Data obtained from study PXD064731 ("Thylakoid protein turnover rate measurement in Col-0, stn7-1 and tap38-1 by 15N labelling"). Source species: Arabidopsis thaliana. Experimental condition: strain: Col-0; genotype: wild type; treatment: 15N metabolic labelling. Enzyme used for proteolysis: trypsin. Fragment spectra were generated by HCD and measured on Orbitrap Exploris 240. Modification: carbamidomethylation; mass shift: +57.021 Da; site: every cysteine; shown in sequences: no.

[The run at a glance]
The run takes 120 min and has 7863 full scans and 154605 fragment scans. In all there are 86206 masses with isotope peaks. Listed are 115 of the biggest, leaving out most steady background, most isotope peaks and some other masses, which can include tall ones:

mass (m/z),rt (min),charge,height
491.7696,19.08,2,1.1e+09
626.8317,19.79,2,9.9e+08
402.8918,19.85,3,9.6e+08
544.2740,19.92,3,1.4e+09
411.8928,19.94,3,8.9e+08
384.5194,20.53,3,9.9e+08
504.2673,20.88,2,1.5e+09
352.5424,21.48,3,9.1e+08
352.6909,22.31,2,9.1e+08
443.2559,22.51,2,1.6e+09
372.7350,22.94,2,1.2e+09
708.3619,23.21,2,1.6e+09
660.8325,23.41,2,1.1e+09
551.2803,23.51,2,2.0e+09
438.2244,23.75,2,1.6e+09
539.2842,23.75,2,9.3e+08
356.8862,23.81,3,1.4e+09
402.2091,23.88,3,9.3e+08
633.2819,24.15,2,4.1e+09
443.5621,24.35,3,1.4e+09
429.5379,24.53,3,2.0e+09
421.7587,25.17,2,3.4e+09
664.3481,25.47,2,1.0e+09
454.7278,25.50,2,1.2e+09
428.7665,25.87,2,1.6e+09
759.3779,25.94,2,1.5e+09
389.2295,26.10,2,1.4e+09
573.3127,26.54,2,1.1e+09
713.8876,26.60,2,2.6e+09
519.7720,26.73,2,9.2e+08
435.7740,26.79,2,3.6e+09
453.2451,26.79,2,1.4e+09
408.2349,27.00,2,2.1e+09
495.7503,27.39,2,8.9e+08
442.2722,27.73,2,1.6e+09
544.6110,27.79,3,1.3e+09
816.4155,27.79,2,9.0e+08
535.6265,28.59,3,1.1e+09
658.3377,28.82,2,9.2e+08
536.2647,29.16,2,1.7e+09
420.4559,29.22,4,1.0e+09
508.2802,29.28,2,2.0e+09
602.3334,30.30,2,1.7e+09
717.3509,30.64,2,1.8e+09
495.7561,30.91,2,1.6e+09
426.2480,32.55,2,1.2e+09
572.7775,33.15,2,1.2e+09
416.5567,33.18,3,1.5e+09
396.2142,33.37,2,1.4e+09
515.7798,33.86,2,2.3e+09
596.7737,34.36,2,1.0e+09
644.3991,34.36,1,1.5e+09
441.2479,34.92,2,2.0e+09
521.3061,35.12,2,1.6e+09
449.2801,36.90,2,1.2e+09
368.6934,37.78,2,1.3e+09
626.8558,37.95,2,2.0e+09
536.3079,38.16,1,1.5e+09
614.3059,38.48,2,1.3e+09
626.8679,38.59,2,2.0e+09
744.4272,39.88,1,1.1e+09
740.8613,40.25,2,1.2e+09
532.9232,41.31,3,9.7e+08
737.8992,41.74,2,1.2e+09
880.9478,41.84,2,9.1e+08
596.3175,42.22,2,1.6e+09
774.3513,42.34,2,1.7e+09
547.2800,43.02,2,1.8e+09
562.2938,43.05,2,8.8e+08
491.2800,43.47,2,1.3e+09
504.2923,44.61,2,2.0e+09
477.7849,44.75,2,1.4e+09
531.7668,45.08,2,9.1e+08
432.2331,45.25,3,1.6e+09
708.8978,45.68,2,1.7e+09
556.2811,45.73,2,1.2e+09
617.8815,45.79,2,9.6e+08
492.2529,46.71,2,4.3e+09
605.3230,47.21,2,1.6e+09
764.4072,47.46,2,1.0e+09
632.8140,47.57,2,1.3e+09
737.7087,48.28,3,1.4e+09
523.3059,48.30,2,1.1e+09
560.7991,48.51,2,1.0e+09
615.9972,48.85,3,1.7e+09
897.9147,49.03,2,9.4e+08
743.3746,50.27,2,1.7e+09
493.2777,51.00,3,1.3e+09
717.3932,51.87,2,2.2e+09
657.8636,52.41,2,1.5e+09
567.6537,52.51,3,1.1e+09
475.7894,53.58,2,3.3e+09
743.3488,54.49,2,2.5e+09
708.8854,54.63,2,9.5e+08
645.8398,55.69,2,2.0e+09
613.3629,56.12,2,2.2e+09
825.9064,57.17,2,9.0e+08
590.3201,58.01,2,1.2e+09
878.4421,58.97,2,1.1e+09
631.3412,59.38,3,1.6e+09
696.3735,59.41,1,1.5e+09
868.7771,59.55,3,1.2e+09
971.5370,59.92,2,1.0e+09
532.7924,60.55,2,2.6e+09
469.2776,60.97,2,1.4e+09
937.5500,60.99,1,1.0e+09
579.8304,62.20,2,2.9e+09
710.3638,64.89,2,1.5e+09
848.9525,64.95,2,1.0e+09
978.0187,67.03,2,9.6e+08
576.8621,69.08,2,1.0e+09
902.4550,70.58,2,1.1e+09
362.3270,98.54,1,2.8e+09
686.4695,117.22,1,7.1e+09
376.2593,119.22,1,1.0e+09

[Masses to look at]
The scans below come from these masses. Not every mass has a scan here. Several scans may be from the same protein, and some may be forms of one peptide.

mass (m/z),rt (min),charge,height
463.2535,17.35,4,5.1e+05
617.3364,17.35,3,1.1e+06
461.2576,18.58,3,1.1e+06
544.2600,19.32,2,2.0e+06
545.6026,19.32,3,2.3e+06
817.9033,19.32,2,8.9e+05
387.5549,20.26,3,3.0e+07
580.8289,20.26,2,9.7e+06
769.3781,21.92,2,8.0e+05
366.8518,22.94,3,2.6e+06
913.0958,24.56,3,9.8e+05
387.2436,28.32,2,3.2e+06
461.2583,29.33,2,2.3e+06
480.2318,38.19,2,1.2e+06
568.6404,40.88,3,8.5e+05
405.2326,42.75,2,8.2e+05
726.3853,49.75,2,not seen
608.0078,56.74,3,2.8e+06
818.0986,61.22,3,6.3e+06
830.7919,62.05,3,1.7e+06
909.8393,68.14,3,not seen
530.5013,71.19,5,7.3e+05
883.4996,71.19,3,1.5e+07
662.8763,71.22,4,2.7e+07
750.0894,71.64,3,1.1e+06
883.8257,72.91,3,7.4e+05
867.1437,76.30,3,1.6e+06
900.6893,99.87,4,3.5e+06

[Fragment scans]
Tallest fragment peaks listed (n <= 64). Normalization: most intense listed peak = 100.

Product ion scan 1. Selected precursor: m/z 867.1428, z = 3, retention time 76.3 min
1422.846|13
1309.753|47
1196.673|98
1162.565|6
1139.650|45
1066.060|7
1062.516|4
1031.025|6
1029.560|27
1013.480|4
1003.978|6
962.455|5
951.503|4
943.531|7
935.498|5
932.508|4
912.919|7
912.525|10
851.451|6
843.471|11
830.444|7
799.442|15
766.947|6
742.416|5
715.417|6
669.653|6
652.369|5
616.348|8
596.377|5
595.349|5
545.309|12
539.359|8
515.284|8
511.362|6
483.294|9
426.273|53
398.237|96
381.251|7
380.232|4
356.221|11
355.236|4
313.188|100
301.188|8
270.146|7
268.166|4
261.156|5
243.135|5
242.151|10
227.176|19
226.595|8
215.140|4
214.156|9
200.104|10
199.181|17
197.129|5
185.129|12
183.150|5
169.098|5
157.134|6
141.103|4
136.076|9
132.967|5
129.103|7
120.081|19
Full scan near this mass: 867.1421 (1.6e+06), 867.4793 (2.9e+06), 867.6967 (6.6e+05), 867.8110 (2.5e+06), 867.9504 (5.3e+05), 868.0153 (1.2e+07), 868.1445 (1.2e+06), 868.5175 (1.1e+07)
Rank 1: LLELASATDPTVLDKLCASLNINK
Probability: 90%
Protein: Protein THYLAKOID FORMATION 1, chloroplastic (THF1, Q9SKT0)
Annotated peaks: 261.156 = y_2; 301.188 = y_5^2+; 843.471 = y_15^2+; 951.503 = y_17^2+; 1066.060 = y_20^2+; 227.176 = b_2; 356.221 = b_3; 129.103 = y_1-H2O; 742.416 = y_7-NH3; 199.181 = a_2

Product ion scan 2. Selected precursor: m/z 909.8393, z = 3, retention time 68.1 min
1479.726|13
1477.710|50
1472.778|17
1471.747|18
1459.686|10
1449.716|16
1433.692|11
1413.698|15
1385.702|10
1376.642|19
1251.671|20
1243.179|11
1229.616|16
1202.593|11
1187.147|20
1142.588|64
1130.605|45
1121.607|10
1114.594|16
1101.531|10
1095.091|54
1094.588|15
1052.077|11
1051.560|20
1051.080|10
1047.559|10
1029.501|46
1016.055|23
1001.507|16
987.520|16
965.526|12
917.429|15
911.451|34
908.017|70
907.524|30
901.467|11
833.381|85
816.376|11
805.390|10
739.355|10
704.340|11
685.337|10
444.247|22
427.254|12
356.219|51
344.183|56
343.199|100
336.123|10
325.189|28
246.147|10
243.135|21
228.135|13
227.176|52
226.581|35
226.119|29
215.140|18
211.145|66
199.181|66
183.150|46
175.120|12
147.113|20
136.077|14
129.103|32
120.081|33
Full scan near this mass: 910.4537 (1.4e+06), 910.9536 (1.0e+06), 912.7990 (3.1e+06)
Relative to scan 1, this peptide measures about 128.09 Da heavier. Shared peaks include scan 1's b_2 and b_3. Shifted by that mass, divided by the ion's charge: scan 1's y_15^2+ to 907.524 (y_16^2+ here).
Rank 1: LLELASATDPTVLDKLCASLNINKK
Probability: 90%
Protein: Protein THYLAKOID FORMATION 1, chloroplastic (THF1, Q9SKT0)
Annotated peaks: 147.113 = y_1; 1047.559 = y_9; 907.524 = y_16^2+; 1051.080 = y_19^2+; 1094.588 = y_20^2+; 227.176 = b_2; 356.219 = b_3; 129.103 = y_1-H2O; 1121.607 = y_21-NH3^2+; 199.181 = a_2
Probably mixed in: GIDRDFEPVLSM(ox)TPLN [z=2] - 246.147 = y_2; 343.199 = y_3; 444.247 = y_4; 704.340 = b_6; 833.381 = b_7; 987.520 = y_9; 1029.501 = b_9; 1142.588 = b_10; 1229.616 = b_11; 1477.710 = b_13

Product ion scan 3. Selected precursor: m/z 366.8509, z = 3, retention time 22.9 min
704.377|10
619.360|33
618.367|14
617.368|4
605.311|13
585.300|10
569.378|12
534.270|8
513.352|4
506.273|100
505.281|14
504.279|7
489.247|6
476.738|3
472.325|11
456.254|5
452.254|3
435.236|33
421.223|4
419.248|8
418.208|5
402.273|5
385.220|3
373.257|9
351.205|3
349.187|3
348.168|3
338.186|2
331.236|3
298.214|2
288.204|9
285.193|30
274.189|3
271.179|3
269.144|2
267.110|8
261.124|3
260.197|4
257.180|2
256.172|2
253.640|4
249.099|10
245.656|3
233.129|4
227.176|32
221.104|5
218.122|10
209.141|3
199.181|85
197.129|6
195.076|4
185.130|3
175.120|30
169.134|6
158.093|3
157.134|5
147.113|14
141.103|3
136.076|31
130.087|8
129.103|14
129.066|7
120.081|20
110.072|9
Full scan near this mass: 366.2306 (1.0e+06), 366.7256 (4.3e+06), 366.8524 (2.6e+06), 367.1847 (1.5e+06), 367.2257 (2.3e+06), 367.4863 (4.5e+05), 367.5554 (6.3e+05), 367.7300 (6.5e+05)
Rank 1: GAEHVADMLR
Probability: 90%
Protein: T10O24.12 (Q9XIK2)
Annotated peaks: 175.120 = y_1; 288.204 = y_2; 419.248 = y_3; 534.270 = y_4; 605.311 = y_5; 704.377 = y_6; 421.223 = y_7^2+; 129.066 = b_2; 158.093 = y_1-NH3; 271.179 = y_2-NH3; 476.738 = y_8-H2O^2+; 110.072 = immonium H
Probably mixed in: RVEAEIAALK [z=3] - 147.113 = y_1; 260.197 = y_2; 331.236 = y_3; 385.220 = b_3; 402.273 = y_4; 585.300 = b_5

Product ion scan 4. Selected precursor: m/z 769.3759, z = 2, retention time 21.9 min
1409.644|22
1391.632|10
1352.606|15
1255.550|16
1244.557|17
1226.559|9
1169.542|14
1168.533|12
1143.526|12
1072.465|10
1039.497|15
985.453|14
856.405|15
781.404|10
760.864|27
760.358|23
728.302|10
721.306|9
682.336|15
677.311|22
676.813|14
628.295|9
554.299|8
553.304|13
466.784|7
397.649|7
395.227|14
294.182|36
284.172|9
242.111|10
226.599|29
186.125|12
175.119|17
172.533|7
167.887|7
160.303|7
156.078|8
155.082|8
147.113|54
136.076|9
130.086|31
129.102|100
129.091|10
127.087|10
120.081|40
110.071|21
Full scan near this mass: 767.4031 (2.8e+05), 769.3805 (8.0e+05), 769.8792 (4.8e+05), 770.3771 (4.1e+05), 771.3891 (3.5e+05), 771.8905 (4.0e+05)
Rank 1: KGPSEEEVESATFK
Probability: 99%
Protein: Probable mitochondrial saccharopine dehydrogenase-like oxidoreductase At5g39410 (At5g39410, Q8LGI2)
Annotated peaks: 147.113 = y_1; 294.182 = y_2; 395.227 = y_3; 553.304 = y_5; 682.336 = y_6; 781.404 = y_7; 1039.497 = y_9; 1168.533 = y_10; 1255.550 = y_11; 1352.606 = y_12; 676.813 = y_12^2+; 1409.644 = y_13; 186.125 = b_2; 628.295 = b_6; 856.405 = b_8; 985.453 = b_9; 1072.465 = b_10; 1143.526 = b_11; 1244.557 = b_12; 1391.632 = b_13; 129.102 = y_1-H2O; 130.086 = y_1-NH3; 1226.559 = b_12-H2O; 760.358 = p-H2O^2+; 760.864 = p-NH3^2+; 127.087 = internal GP-CO; 155.082 = internal GP; 242.111 = internal GPS; 120.081 = immonium F; 677.311 = y_12^2+ 13C; 1169.542 = y_10 13C

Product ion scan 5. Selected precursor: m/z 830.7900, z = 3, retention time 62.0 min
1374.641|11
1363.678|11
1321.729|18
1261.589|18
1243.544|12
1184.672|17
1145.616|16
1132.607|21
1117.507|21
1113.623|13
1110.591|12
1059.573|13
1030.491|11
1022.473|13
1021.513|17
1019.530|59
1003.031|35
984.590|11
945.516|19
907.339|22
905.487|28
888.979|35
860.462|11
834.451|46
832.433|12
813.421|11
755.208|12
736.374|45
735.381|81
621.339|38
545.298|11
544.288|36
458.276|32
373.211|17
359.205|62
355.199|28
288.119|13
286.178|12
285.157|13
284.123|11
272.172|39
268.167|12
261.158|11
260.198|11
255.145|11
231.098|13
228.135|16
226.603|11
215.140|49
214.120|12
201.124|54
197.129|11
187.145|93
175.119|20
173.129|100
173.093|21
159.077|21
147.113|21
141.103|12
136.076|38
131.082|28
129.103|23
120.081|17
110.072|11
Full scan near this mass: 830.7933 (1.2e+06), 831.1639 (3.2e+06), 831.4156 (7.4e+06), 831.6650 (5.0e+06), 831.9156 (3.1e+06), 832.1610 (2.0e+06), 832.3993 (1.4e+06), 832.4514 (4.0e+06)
Rank 1: SIATIDLGGNNIHAEGVNAIAQALK
Probability: 99%
Protein: T10O24.12 (Q9XIK2)
Annotated peaks: 147.113 = y_1; 260.198 = y_2; 984.590 = y_10; 1113.623 = y_11; 1184.672 = y_12; 1321.729 = y_13; 860.462 = y_17^2+; 888.979 = y_18^2+; 945.516 = y_19^2+; 1003.031 = y_20^2+; 1059.573 = y_21^2+; 1145.616 = y_23^2+; 201.124 = b_2; 373.211 = b_4; 129.103 = y_1-H2O; 355.199 = b_4-H2O; 173.129 = a_2; 228.135 = internal LGG; 268.167 = internal IAT-H2O; 285.157 = internal VNA; 286.178 = internal IAT; 110.072 = immonium H

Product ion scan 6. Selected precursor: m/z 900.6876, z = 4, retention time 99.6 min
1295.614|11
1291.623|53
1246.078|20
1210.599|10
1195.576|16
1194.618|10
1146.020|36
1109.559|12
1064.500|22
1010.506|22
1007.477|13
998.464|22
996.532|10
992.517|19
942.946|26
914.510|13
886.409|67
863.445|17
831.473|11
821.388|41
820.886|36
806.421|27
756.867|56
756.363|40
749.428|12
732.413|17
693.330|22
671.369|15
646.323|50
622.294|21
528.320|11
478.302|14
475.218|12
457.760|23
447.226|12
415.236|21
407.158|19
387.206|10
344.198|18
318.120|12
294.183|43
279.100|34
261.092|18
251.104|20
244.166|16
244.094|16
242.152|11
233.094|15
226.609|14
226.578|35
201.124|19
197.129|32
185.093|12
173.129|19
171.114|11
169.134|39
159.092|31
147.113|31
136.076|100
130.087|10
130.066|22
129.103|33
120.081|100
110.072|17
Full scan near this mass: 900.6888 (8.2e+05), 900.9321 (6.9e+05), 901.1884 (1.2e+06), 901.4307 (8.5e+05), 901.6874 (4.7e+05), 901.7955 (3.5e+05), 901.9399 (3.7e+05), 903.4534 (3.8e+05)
Rank 1: YDPVFALGFVTVYDQLMEGYPSDQDRDAIFK
Probability: 99%
Protein: Protein THYLAKOID FORMATION 1, chloroplastic (THF1, Q9SKT0)
Annotated peaks: 147.113 = y_1; 294.183 = y_2; 478.302 = y_4; 749.428 = y_6; 992.517 = y_8; 1291.623 = y_11; 646.323 = y_11^2+; 756.363 = y_13^2+; 820.886 = y_14^2+; 886.409 = y_15^2+; 942.946 = y_16^2+; 1064.500 = y_18^2+; 1146.020 = y_19^2+; 1246.078 = y_21^2+; 1295.614 = y_22^2+; 279.100 = b_2; 475.218 = b_4; 622.294 = b_5; 693.330 = b_6; 806.421 = b_7; 863.445 = b_8; 1010.506 = b_9; 1109.559 = b_10; 1210.599 = b_11; 129.103 = y_1-H2O; 130.087 = y_1-NH3; 732.413 = y_6-NH3; 998.464 = y_17-NH3^2+; 251.104 = a_2; 447.226 = a_4; 169.134 = internal PV-CO; 171.114 = internal LG; 173.129 = internal VT-CO; 185.093 = internal PS; 197.129 = internal PV; 201.124 = internal VT; 233.094 = internal ME-CO; 242.152 = internal QL; 244.094 = internal DQ; 261.092 = internal ME; 344.198 = internal PVF; 407.158 = internal YDQ; 415.236 = internal PVFA; 528.320 = internal PVFAL; 120.081 = immonium F; 136.076 = immonium Y; 756.867 = y_13^2+ 13C; 821.388 = y_14^2+ 13C

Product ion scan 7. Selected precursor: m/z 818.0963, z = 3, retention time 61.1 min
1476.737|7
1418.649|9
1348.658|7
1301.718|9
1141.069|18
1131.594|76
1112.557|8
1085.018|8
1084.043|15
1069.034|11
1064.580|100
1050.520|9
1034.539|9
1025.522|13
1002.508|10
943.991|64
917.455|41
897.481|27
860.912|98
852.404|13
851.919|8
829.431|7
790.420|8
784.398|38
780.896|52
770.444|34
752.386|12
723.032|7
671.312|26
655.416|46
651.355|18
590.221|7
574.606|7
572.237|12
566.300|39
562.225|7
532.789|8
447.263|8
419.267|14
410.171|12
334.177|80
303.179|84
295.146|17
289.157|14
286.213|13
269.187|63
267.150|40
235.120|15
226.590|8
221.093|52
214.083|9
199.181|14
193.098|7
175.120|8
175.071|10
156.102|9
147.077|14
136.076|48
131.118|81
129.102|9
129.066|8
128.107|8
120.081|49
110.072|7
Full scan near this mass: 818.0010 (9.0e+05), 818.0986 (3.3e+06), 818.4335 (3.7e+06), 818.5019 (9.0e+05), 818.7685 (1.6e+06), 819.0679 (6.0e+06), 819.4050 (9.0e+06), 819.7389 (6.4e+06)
Rank 1: not identified

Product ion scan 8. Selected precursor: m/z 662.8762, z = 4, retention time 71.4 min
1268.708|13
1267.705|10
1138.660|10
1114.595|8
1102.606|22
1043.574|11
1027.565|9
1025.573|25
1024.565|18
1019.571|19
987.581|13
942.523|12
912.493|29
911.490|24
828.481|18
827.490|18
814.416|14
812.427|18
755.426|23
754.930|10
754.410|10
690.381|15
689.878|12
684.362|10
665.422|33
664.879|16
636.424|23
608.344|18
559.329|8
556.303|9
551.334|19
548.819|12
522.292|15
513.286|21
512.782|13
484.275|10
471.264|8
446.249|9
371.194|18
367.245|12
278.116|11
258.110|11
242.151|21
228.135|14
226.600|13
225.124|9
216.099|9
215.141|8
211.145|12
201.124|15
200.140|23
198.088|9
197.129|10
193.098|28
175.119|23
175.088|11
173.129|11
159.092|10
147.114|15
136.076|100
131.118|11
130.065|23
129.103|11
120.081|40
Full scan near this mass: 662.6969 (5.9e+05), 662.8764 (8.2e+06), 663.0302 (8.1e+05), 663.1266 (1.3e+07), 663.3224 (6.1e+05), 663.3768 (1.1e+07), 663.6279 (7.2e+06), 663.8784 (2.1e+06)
Rank 1: RPIPSIYNTVLQELIVQQHLMR
Probability: 99%
Protein: Protein THYLAKOID FORMATION 1, chloroplastic (THF1, Q9SKT0)
Annotated peaks: 175.119 = y_1; 556.303 = y_4; 684.362 = y_5; 812.427 = y_6; 911.490 = y_7; 1024.565 = y_8; 512.782 = y_8^2+; 754.410 = y_12^2+; 367.245 = b_3; 551.334 = b_5; 827.490 = b_7; 471.264 = b_8^2+; 371.194 = internal LQE; 484.275 = internal LQEL; 136.076 = immonium Y

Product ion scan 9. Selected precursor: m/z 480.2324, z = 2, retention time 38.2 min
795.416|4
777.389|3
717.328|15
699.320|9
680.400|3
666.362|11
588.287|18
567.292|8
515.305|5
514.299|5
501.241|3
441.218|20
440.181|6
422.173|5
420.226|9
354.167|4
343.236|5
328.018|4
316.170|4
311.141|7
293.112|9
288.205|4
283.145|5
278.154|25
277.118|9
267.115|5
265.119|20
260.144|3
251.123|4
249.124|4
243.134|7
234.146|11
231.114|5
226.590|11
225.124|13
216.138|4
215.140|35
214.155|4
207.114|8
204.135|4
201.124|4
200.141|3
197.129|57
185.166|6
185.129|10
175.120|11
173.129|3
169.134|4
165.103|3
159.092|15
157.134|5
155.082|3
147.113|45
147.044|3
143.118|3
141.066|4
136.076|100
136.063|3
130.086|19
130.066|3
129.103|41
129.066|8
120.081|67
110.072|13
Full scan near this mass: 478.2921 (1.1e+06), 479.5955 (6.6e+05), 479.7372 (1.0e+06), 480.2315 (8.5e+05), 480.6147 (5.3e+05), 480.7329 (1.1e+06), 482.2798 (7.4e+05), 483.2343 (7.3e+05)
Rank 1: ELEFYMK
Probability: 90%
Protein: Small ribosomal subunit protein eS8z (RPS8A, Q93VG5) (or a close relative)
Annotated peaks: 147.113 = y_1; 278.154 = y_2; 441.218 = y_3; 588.287 = y_4; 717.328 = y_5; 243.134 = b_2; 129.103 = y_1-H2O; 130.086 = y_1-NH3; 260.144 = y_2-H2O; 699.320 = y_5-H2O; 225.124 = b_2-H2O; 354.167 = b_3-H2O; 501.241 = b_4-H2O; 215.140 = a_2; 249.124 = internal EF-CO; 277.118 = internal EF; 283.145 = internal FY-CO; 311.141 = internal FY; 422.173 = internal EFY-H2O; 440.181 = internal EFY; 120.081 = immonium F; 136.076 = immonium Y

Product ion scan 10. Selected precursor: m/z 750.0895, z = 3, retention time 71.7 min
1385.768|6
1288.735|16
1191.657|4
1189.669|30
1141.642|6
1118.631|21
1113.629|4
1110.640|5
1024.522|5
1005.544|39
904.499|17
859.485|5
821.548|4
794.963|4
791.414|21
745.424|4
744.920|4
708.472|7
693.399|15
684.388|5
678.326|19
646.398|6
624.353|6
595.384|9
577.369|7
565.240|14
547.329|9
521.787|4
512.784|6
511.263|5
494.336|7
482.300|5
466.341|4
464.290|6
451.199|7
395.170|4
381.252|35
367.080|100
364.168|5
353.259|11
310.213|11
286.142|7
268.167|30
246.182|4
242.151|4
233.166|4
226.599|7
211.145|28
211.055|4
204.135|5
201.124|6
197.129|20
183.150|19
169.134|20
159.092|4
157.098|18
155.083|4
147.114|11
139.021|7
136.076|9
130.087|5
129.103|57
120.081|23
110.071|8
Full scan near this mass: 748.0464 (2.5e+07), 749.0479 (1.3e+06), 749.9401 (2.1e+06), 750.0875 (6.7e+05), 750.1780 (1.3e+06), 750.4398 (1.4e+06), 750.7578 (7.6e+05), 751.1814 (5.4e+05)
Rank 1: RPIPSIYNTVLQELIVQQH
Probability: 50%
Other contenders: VQLRRYQQEGINWLGFLK (confidence 15%)
More than one peptide fits the precursor and some of the fragments.
Protein: Protein THYLAKOID FORMATION 1, chloroplastic (THF1, Q9SKT0), if the peptide is right
Annotated peaks (top candidate): 511.263 = y_4; 624.353 = y_5; 464.290 = b_4; 521.787 = b_9^2+; 1141.642 = b_10; 395.170 = y_3-NH3; 1189.669 = y_10-NH3; 646.398 = b_6-H2O; 512.784 = b_9-H2O^2+; 110.071 = immonium H; 136.076 = immonium Y

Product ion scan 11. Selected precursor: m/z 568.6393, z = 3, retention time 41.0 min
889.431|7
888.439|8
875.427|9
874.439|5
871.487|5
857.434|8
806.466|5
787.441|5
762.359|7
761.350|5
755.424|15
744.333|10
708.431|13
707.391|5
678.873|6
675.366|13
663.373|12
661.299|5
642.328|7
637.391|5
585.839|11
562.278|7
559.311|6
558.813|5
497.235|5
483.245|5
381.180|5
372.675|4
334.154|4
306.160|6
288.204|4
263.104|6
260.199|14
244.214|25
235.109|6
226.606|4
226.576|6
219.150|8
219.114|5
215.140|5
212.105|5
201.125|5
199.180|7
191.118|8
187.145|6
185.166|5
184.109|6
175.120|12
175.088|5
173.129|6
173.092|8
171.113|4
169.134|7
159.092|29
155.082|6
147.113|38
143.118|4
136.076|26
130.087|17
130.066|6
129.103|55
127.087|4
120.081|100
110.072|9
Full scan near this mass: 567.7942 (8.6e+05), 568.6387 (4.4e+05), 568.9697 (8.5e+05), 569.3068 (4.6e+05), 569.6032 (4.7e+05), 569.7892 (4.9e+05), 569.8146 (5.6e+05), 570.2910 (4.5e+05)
Rank 1: EAFWSSIKPAHFGVK
Probability: 90%
Protein: Probable mitochondrial saccharopine dehydrogenase-like oxidoreductase At5g39410 (At5g39410, Q8LGI2)
Annotated peaks: 147.113 = y_1; 755.424 = y_7; 585.839 = y_11^2+; 678.873 = y_12^2+; 129.103 = y_1-H2O; 130.087 = y_1-NH3; 173.092 = a_2; 110.072 = immonium H; 120.081 = immonium F; 159.092 = immonium W

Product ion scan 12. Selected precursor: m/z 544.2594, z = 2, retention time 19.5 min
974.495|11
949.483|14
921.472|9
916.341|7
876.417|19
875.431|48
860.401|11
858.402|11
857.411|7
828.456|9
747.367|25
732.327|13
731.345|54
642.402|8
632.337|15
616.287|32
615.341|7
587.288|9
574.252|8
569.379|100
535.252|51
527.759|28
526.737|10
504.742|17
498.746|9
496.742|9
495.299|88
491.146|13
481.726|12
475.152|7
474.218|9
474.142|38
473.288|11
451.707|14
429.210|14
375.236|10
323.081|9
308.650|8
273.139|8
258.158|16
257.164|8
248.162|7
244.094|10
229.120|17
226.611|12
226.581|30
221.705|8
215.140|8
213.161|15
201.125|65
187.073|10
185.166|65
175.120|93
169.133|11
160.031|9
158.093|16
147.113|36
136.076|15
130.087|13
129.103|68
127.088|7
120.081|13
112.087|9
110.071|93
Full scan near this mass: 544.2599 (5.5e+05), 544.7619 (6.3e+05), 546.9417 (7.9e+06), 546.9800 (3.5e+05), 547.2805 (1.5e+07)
Rank 1: not identified

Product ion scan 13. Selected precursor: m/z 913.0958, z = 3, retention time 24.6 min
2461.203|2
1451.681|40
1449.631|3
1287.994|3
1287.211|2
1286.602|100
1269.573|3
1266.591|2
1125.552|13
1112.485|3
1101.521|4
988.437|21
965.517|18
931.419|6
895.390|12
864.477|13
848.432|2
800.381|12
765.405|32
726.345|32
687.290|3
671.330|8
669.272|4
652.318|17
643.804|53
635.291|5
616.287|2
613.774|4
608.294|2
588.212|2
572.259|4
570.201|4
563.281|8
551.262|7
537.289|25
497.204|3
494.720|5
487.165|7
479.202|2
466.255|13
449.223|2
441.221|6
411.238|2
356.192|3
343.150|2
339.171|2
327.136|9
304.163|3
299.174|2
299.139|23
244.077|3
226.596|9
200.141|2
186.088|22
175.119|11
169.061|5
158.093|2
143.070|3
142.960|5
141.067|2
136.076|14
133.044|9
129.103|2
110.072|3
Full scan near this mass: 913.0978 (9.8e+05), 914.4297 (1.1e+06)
Rank 1: unknown

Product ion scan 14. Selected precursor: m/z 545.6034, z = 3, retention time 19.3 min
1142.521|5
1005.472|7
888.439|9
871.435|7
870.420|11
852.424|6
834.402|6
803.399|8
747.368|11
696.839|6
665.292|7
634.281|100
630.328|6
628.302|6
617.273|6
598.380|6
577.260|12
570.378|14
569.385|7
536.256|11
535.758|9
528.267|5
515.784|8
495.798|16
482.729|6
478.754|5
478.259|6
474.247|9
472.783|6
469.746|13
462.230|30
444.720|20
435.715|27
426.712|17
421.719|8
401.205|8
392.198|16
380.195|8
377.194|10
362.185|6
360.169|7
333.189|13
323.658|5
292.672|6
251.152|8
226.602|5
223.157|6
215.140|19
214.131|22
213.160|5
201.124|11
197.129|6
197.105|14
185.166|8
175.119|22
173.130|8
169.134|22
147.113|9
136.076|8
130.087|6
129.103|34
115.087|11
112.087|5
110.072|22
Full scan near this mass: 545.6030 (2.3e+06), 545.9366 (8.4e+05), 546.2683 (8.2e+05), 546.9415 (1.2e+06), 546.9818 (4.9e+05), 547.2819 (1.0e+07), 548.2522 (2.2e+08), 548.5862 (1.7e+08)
Rank 1: ELHLHGNSIGDEGTR
Probability: 99%
Protein: T10O24.12 (Q9XIK2)
Annotated peaks: 175.119 = y_1; 333.189 = y_3; 462.230 = y_4; 577.260 = y_5; 634.281 = y_6; 747.368 = y_7; 834.402 = y_8; 1005.472 = y_10; 1142.521 = y_11; 628.302 = y_12^2+; 696.839 = y_13^2+; 380.195 = b_3; 630.328 = b_5; 401.205 = b_7^2+; 888.439 = b_8; 444.720 = b_8^2+; 362.185 = b_3-H2O; 392.198 = b_7-H2O^2+; 870.420 = b_8-H2O; 435.715 = b_8-H2O^2+; 215.140 = a_2; 173.130 = internal SI-CO; 201.124 = internal SI; 223.157 = internal LH-CO; 251.152 = internal LH; 110.072 = immonium H; 112.087 = immonium R-NH3

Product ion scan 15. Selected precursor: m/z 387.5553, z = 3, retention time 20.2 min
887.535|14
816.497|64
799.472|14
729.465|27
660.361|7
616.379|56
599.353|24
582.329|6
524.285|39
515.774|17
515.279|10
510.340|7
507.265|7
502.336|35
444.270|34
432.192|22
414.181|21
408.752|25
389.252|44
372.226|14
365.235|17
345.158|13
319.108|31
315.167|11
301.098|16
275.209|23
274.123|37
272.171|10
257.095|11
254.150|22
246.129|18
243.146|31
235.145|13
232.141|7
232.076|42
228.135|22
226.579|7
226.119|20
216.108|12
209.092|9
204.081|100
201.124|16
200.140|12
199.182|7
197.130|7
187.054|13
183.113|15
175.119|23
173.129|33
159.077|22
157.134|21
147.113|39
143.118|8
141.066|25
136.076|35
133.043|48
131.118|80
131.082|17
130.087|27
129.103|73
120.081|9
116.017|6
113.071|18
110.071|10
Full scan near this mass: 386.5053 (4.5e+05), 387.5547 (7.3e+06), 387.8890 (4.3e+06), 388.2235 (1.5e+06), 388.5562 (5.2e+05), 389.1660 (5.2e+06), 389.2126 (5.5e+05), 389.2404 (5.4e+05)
Rank 1: LCASLNINKK
Probability: 99%
Protein: Protein THYLAKOID FORMATION 1, chloroplastic (THF1, Q9SKT0)
Annotated peaks: 147.113 = y_1; 275.209 = y_2; 389.252 = y_3; 502.336 = y_4; 616.379 = y_5; 729.465 = y_6; 365.235 = y_6^2+; 816.497 = y_7; 408.752 = y_7^2+; 887.535 = y_8; 444.270 = y_8^2+; 524.285 = y_9^2+; 274.123 = b_2; 345.158 = b_3; 432.192 = b_4; 129.103 = y_1-H2O; 130.087 = y_1-NH3; 372.226 = y_3-NH3; 599.353 = y_5-NH3; 799.472 = y_7-NH3; 515.279 = y_9-H2O^2+; 515.774 = y_9-NH3^2+; 414.181 = b_4-H2O; 246.129 = a_2; 131.082 = internal AS-CO; 141.066 = internal AS-H2O; 159.077 = internal AS; 173.129 = internal SL-CO; 183.113 = internal SL-H2O; 200.140 = internal LN-CO; 201.124 = internal SL; 204.081 = internal CA-CO; 228.135 = internal LN; 232.076 = internal CA; 243.146 = internal NK; 301.098 = internal CAS-H2O; 315.167 = internal SLN; 319.108 = internal CAS; 133.043 = immonium C(cam)

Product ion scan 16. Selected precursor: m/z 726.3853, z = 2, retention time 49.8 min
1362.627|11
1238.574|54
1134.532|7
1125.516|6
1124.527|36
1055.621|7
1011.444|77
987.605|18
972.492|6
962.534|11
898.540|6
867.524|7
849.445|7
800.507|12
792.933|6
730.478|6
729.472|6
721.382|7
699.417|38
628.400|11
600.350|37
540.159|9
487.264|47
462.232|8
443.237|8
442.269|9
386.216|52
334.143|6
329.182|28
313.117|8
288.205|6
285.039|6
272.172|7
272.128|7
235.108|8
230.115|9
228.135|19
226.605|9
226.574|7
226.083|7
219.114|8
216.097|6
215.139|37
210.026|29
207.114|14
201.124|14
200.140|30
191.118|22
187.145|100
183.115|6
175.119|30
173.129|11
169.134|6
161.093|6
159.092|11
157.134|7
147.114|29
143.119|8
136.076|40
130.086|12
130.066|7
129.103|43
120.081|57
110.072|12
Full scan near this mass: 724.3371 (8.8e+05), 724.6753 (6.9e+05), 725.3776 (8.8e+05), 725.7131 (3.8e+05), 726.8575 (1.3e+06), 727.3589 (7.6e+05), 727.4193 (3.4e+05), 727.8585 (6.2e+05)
Rank 1: AFDGVLQSNIM(ox)LK
Probability: 90%
Protein: T10O24.12 (Q9XIK2)
Annotated peaks: 147.114 = y_1; 721.382 = y_6; 849.445 = y_7; 962.534 = y_8; 219.114 = b_2; 334.143 = b_3; 129.103 = y_1-H2O; 130.086 = y_1-NH3; 898.540 = y_8-CH4SO; 191.118 = a_2; 120.081 = immonium F

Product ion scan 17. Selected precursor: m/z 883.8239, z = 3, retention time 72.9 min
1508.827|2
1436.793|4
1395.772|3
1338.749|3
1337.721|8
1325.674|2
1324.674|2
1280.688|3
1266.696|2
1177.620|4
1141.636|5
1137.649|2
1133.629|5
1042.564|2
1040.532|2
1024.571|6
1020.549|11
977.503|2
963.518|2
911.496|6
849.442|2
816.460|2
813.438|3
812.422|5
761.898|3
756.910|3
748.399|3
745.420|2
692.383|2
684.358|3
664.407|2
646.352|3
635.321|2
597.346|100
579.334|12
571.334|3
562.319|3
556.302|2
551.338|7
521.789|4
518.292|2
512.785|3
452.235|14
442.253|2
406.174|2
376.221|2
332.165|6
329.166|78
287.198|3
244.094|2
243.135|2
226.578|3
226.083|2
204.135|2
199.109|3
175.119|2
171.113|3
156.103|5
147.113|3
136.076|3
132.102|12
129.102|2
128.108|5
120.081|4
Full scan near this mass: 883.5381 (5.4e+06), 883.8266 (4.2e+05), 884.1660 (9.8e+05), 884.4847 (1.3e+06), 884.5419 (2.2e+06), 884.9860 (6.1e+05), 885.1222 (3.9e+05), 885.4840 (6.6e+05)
Compared with scan 8, the neutral mass is about 0.97 Da heavier. The peaks in common include scan 8's b_5, y_1, y_4, y_5, y_6, y_7, y_8 and y_8^2+.
Rank 1: RPIPSIYNTVLQ(deam)ELIVQQHLMR
Probability: 95%
Protein: Protein THYLAKOID FORMATION 1, chloroplastic (THF1, Q9SKT0)
Annotated peaks: 175.119 = y_1; 556.302 = y_4; 684.358 = y_5; 812.422 = y_6; 911.496 = y_7; 1024.571 = y_8; 512.785 = y_8^2+; 1137.649 = y_9; 1266.696 = y_10; 1508.827 = y_12; 551.338 = b_5; 664.407 = b_6; 1042.564 = b_9; 521.789 = b_9^2+; 1141.636 = b_10; 692.383 = b_12^2+; 756.910 = b_13^2+; 813.438 = b_14^2+; 562.319 = b_10-H2O^2+; 748.399 = b_13-NH3^2+; 136.076 = immonium Y

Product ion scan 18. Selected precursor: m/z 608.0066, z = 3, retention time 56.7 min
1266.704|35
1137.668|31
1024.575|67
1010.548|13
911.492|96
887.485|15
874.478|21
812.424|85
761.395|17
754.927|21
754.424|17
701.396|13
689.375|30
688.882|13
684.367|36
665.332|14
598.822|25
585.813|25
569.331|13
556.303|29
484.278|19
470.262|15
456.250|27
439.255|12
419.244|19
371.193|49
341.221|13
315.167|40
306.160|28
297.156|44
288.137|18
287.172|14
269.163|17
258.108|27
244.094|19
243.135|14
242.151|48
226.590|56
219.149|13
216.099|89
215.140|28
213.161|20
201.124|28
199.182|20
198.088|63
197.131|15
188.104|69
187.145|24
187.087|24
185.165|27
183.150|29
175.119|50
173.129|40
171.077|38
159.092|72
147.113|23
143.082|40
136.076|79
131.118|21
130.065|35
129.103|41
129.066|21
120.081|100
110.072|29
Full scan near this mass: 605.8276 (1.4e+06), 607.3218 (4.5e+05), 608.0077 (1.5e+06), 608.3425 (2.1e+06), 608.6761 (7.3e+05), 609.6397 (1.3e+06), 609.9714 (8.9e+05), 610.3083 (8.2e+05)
Compared with scan 8, this peptide measures about 826.48 Da lighter. Shared peaks include scan 8's y_1, y_5, y_6, y_7, y_8 and y_12^2+.
Rank 1: NTVLQELIVQQHLMR
Probability: 99%
Protein: Protein THYLAKOID FORMATION 1, chloroplastic (THF1, Q9SKT0)
Annotated peaks: 175.119 = y_1; 306.160 = y_2; 419.244 = y_3; 684.367 = y_5; 812.424 = y_6; 911.492 = y_7; 456.250 = y_7^2+; 1024.575 = y_8; 1137.668 = y_9; 569.331 = y_9^2+; 754.424 = y_12^2+; 216.099 = b_2; 315.167 = b_3; 556.303 = b_5; 1266.704 = b_11; 688.882 = y_11-H2O^2+; 689.375 = y_11-NH3^2+; 198.088 = b_2-H2O; 297.156 = b_3-H2O; 188.104 = a_2; 287.172 = a_3; 173.129 = internal TV-CO; 185.165 = internal VL-CO; 201.124 = internal TV; 213.161 = internal VL; 215.140 = internal EL-CO; 242.151 = internal LQ; 243.135 = internal EL; 258.108 = internal QE; 341.221 = internal VLQ; 371.193 = internal LQE; 470.262 = internal VLQE; 484.278 = internal LQEL; 110.072 = immonium H; 754.927 = y_12^2+ 13C

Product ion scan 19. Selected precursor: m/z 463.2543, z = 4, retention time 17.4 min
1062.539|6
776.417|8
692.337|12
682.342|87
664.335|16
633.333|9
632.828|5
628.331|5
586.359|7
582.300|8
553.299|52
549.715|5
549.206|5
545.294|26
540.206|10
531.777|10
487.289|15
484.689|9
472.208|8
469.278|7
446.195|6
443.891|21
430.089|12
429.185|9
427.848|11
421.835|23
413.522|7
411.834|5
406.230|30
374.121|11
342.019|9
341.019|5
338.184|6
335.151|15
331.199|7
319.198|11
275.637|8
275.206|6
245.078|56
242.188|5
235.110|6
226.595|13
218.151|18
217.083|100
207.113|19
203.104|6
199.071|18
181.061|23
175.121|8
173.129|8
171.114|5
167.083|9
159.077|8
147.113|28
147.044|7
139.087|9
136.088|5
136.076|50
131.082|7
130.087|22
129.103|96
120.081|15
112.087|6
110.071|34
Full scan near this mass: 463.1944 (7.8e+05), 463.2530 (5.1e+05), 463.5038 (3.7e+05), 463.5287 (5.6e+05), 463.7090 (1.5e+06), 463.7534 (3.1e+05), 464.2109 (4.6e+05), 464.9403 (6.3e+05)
Rank 1: KIGTSVTTGTQDSGELKK
Probability: 90%
Protein: H15 domain-containing protein (C24_LOCUS13037, A0A5S9XER3)
Annotated peaks: 147.113 = y_1; 275.206 = y_2; 331.199 = y_6^2+; 776.417 = y_7; 1062.539 = y_10; 531.777 = y_10^2+; 582.300 = y_11^2+; 632.828 = y_12^2+; 242.188 = b_2; 487.289 = b_5; 586.359 = b_6; 129.103 = y_1-H2O; 130.087 = y_1-NH3; 469.278 = b_5-H2O
Probably mixed in: DEEFSTAK [z=2] - 218.151 = y_2; 245.078 = b_2; 319.198 = y_3; 374.121 = b_3; 406.230 = y_4; 553.299 = y_5; 682.342 = y_6

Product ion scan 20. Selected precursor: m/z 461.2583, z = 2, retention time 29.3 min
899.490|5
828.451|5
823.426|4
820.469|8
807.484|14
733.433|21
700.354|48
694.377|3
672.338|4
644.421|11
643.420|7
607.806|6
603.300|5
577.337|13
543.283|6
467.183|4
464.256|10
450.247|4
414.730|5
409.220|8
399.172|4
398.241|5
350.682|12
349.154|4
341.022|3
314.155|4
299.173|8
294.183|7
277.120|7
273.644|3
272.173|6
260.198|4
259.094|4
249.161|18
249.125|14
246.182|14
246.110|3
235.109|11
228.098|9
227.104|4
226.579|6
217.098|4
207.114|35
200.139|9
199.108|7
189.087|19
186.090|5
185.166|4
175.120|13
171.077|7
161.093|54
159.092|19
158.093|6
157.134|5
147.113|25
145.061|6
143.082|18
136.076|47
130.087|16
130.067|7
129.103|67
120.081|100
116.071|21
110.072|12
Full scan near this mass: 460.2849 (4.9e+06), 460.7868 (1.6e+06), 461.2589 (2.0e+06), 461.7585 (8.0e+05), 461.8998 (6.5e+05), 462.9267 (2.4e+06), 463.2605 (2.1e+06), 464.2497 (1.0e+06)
Rank 1: TSGVLSMVK
Probability: 99%
Protein: H15 domain-containing protein (C24_LOCUS13037, A0A5S9XER3)
Annotated peaks: 147.113 = y_1; 246.182 = y_2; 464.256 = y_4; 577.337 = y_5; 733.433 = y_7; 820.469 = y_8; 189.087 = b_2; 246.110 = b_3; 129.103 = y_1-H2O; 130.087 = y_1-NH3; 171.077 = b_2-H2O; 228.098 = b_3-H2O; 161.093 = a_2

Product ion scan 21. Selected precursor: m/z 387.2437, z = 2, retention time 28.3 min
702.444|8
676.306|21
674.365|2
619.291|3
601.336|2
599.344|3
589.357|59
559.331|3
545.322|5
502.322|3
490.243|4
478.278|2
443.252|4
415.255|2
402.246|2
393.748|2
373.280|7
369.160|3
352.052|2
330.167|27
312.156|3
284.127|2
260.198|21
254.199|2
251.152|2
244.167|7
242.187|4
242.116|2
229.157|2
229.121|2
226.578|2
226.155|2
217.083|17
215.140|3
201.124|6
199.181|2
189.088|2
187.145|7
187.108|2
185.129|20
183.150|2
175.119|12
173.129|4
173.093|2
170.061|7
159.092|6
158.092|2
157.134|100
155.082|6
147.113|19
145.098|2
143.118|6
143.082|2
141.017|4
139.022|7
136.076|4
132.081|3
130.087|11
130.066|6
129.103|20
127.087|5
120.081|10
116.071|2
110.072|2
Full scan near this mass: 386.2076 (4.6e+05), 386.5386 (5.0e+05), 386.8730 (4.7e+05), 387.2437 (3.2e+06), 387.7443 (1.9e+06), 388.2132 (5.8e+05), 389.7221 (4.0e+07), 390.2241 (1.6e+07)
Rank 1: ALSEILK
Probability: 98%
Protein: T10O24.12 (Q9XIK2) (or a close relative)
Annotated peaks: 147.113 = y_1; 260.198 = y_2; 373.280 = y_3; 502.322 = y_4; 589.357 = y_5; 702.444 = y_6; 185.129 = b_2; 129.103 = y_1-H2O; 130.087 = y_1-NH3; 242.187 = y_2-H2O; 157.134 = a_2; 244.167 = a_3; 173.129 = internal LS-CO; 189.088 = internal SE-CO; 201.124 = internal LS; 217.083 = internal SE; 312.156 = internal LSE-H2O; 330.167 = internal LSE; 443.252 = internal LSEI

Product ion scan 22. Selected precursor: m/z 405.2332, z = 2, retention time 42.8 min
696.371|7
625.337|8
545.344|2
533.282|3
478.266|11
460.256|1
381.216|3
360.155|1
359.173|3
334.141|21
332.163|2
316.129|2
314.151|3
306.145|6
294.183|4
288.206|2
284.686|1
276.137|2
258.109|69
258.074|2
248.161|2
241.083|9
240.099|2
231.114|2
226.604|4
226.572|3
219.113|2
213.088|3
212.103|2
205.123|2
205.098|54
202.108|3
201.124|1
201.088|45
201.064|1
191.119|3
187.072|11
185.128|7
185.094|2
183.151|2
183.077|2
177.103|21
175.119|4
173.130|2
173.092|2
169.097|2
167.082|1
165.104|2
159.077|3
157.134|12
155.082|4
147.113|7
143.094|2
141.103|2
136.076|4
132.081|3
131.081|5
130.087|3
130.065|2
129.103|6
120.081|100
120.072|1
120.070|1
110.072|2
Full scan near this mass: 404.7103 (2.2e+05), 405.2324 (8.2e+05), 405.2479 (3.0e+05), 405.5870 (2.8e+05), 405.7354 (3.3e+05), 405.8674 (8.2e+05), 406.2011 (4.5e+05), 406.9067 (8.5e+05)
Rank 1: LAFPSFK
Probability: 99%
Protein: Topless-related protein 2 (TPR2, Q9LRZ0)
Annotated peaks: 147.113 = y_1; 294.183 = y_2; 381.216 = y_3; 478.266 = y_4; 625.337 = y_5; 696.371 = y_6; 185.128 = b_2; 129.103 = y_1-H2O; 130.087 = y_1-NH3; 460.256 = y_4-H2O; 157.134 = a_2; 314.151 = internal FPS-H2O; 332.163 = internal FPS; 120.081 = immonium F

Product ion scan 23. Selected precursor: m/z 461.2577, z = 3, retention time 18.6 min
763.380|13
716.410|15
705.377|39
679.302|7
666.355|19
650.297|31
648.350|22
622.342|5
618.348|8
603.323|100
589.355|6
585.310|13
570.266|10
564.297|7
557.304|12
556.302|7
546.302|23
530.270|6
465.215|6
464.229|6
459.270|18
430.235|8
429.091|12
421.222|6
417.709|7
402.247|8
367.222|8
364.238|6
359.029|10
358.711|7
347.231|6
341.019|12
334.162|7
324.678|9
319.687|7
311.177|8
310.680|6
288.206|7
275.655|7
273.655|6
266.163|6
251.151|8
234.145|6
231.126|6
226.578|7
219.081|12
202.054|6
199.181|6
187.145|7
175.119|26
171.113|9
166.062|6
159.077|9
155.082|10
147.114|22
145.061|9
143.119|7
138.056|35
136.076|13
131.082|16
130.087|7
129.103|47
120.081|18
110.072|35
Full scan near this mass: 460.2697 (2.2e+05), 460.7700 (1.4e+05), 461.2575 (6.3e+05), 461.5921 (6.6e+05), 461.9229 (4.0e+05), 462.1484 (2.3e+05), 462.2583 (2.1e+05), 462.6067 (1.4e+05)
Rank 1: KHIDATLGSGNLR
Probability: 99%
Protein: MOB kinase activator-like 1A (MOB1A, Q9FHI1) (or a close relative)
Annotated peaks: 175.119 = y_1; 288.206 = y_2; 402.247 = y_3; 459.270 = y_4; 546.302 = y_5; 273.655 = y_5^2+; 603.323 = y_6; 716.410 = y_7; 358.711 = y_7^2+; 266.163 = b_2; 666.355 = b_6; 585.310 = y_6-H2O; 648.350 = b_6-H2O; 324.678 = b_6-H2O^2+; 110.072 = immonium H

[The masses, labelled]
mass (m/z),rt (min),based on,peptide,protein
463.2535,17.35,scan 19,KIGTSVTTGTQDSGELKK,H15 domain-containing protein (A0A5S9XER3)
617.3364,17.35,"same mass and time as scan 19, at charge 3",KIGTSVTTGTQDSGELKK,H15 domain-containing protein (A0A5S9XER3)
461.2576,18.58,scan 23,KHIDATLGSGNLR,MOB1A (or a close relative)
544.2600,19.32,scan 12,unassigned,-
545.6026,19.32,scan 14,ELHLHGNSIGDEGTR,T10O24.12 (Q9XIK2)
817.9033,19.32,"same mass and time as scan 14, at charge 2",ELHLHGNSIGDEGTR,T10O24.12 (Q9XIK2)
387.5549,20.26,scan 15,LCASLNINKK,THF1
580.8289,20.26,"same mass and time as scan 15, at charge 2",LCASLNINKK,THF1
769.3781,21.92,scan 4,KGPSEEEVESATFK,At5g39410
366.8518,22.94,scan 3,GAEHVADMLR,T10O24.12 (Q9XIK2)
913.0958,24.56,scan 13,unassigned,-
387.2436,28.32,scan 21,ALSEILK,T10O24.12 (Q9XIK2) (or a close relative)
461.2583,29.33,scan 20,TSGVLSMVK,H15 domain-containing protein (A0A5S9XER3)
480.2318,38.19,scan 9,ELEFYMK,RPS8A (or a close relative)
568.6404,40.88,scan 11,EAFWSSIKPAHFGVK,At5g39410
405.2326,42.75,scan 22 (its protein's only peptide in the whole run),LAFPSFK,TPR2 (rests on one peptide)
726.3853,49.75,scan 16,AFDGVLQSNIM(ox)LK,T10O24.12 (Q9XIK2)
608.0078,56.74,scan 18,NTVLQELIVQQHLMR,THF1
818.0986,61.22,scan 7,unassigned,-
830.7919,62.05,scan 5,SIATIDLGGNNIHAEGVNAIAQALK,T10O24.12 (Q9XIK2)
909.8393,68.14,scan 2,LLELASATDPTVLDKLCASLNINKK,THF1
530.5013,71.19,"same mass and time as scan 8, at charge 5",RPIPSIYNTVLQELIVQQHLMR,THF1
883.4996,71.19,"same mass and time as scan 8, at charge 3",RPIPSIYNTVLQELIVQQHLMR,THF1
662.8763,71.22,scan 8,RPIPSIYNTVLQELIVQQHLMR,THF1
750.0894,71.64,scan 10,RPIPSIYNTVLQELIVQQH (uncertain),"THF1, if the peptide is right"
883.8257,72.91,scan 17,RPIPSIYNTVLQ(deam)ELIVQQHLMR,THF1
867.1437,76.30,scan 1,LLELASATDPTVLDKLCASLNINK,THF1
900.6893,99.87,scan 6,YDPVFALGFVTVYDQLMEGYPSDQDRDAIFK,THF1

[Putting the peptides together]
- Scans 1, 2, 6, 8, 15, 17 and 18: 6 peptides of Protein THYLAKOID FORMATION 1, chloroplastic (THF1, Q9SKT0). These scans cover residues 80-101, 108-138 and 210-234 of its 300 residues. Scan 10 may belong here too.
- Scans 3, 5, 14, 16 and 21: 5 peptides of T10O24.12 (Q9XIK2). These scans cover residues 218-230, 346-360, 467-491, 513-519 and 571-580 of its 681 residues. 1 of the peptides could also come from a close relative.
- Scans 4 and 11: 2 peptides of Probable mitochondrial saccharopine dehydrogenase-like oxidoreductase At5g39410 (At5g39410, Q8LGI2). These scans cover residues 285-299 and 346-359 of its 454 residues.
- Scans 19 and 20: 2 peptides of H15 domain-containing protein (C24_LOCUS13037, A0A5S9XER3). These scans cover residues 118-126 and 364-381 of its 480 residues.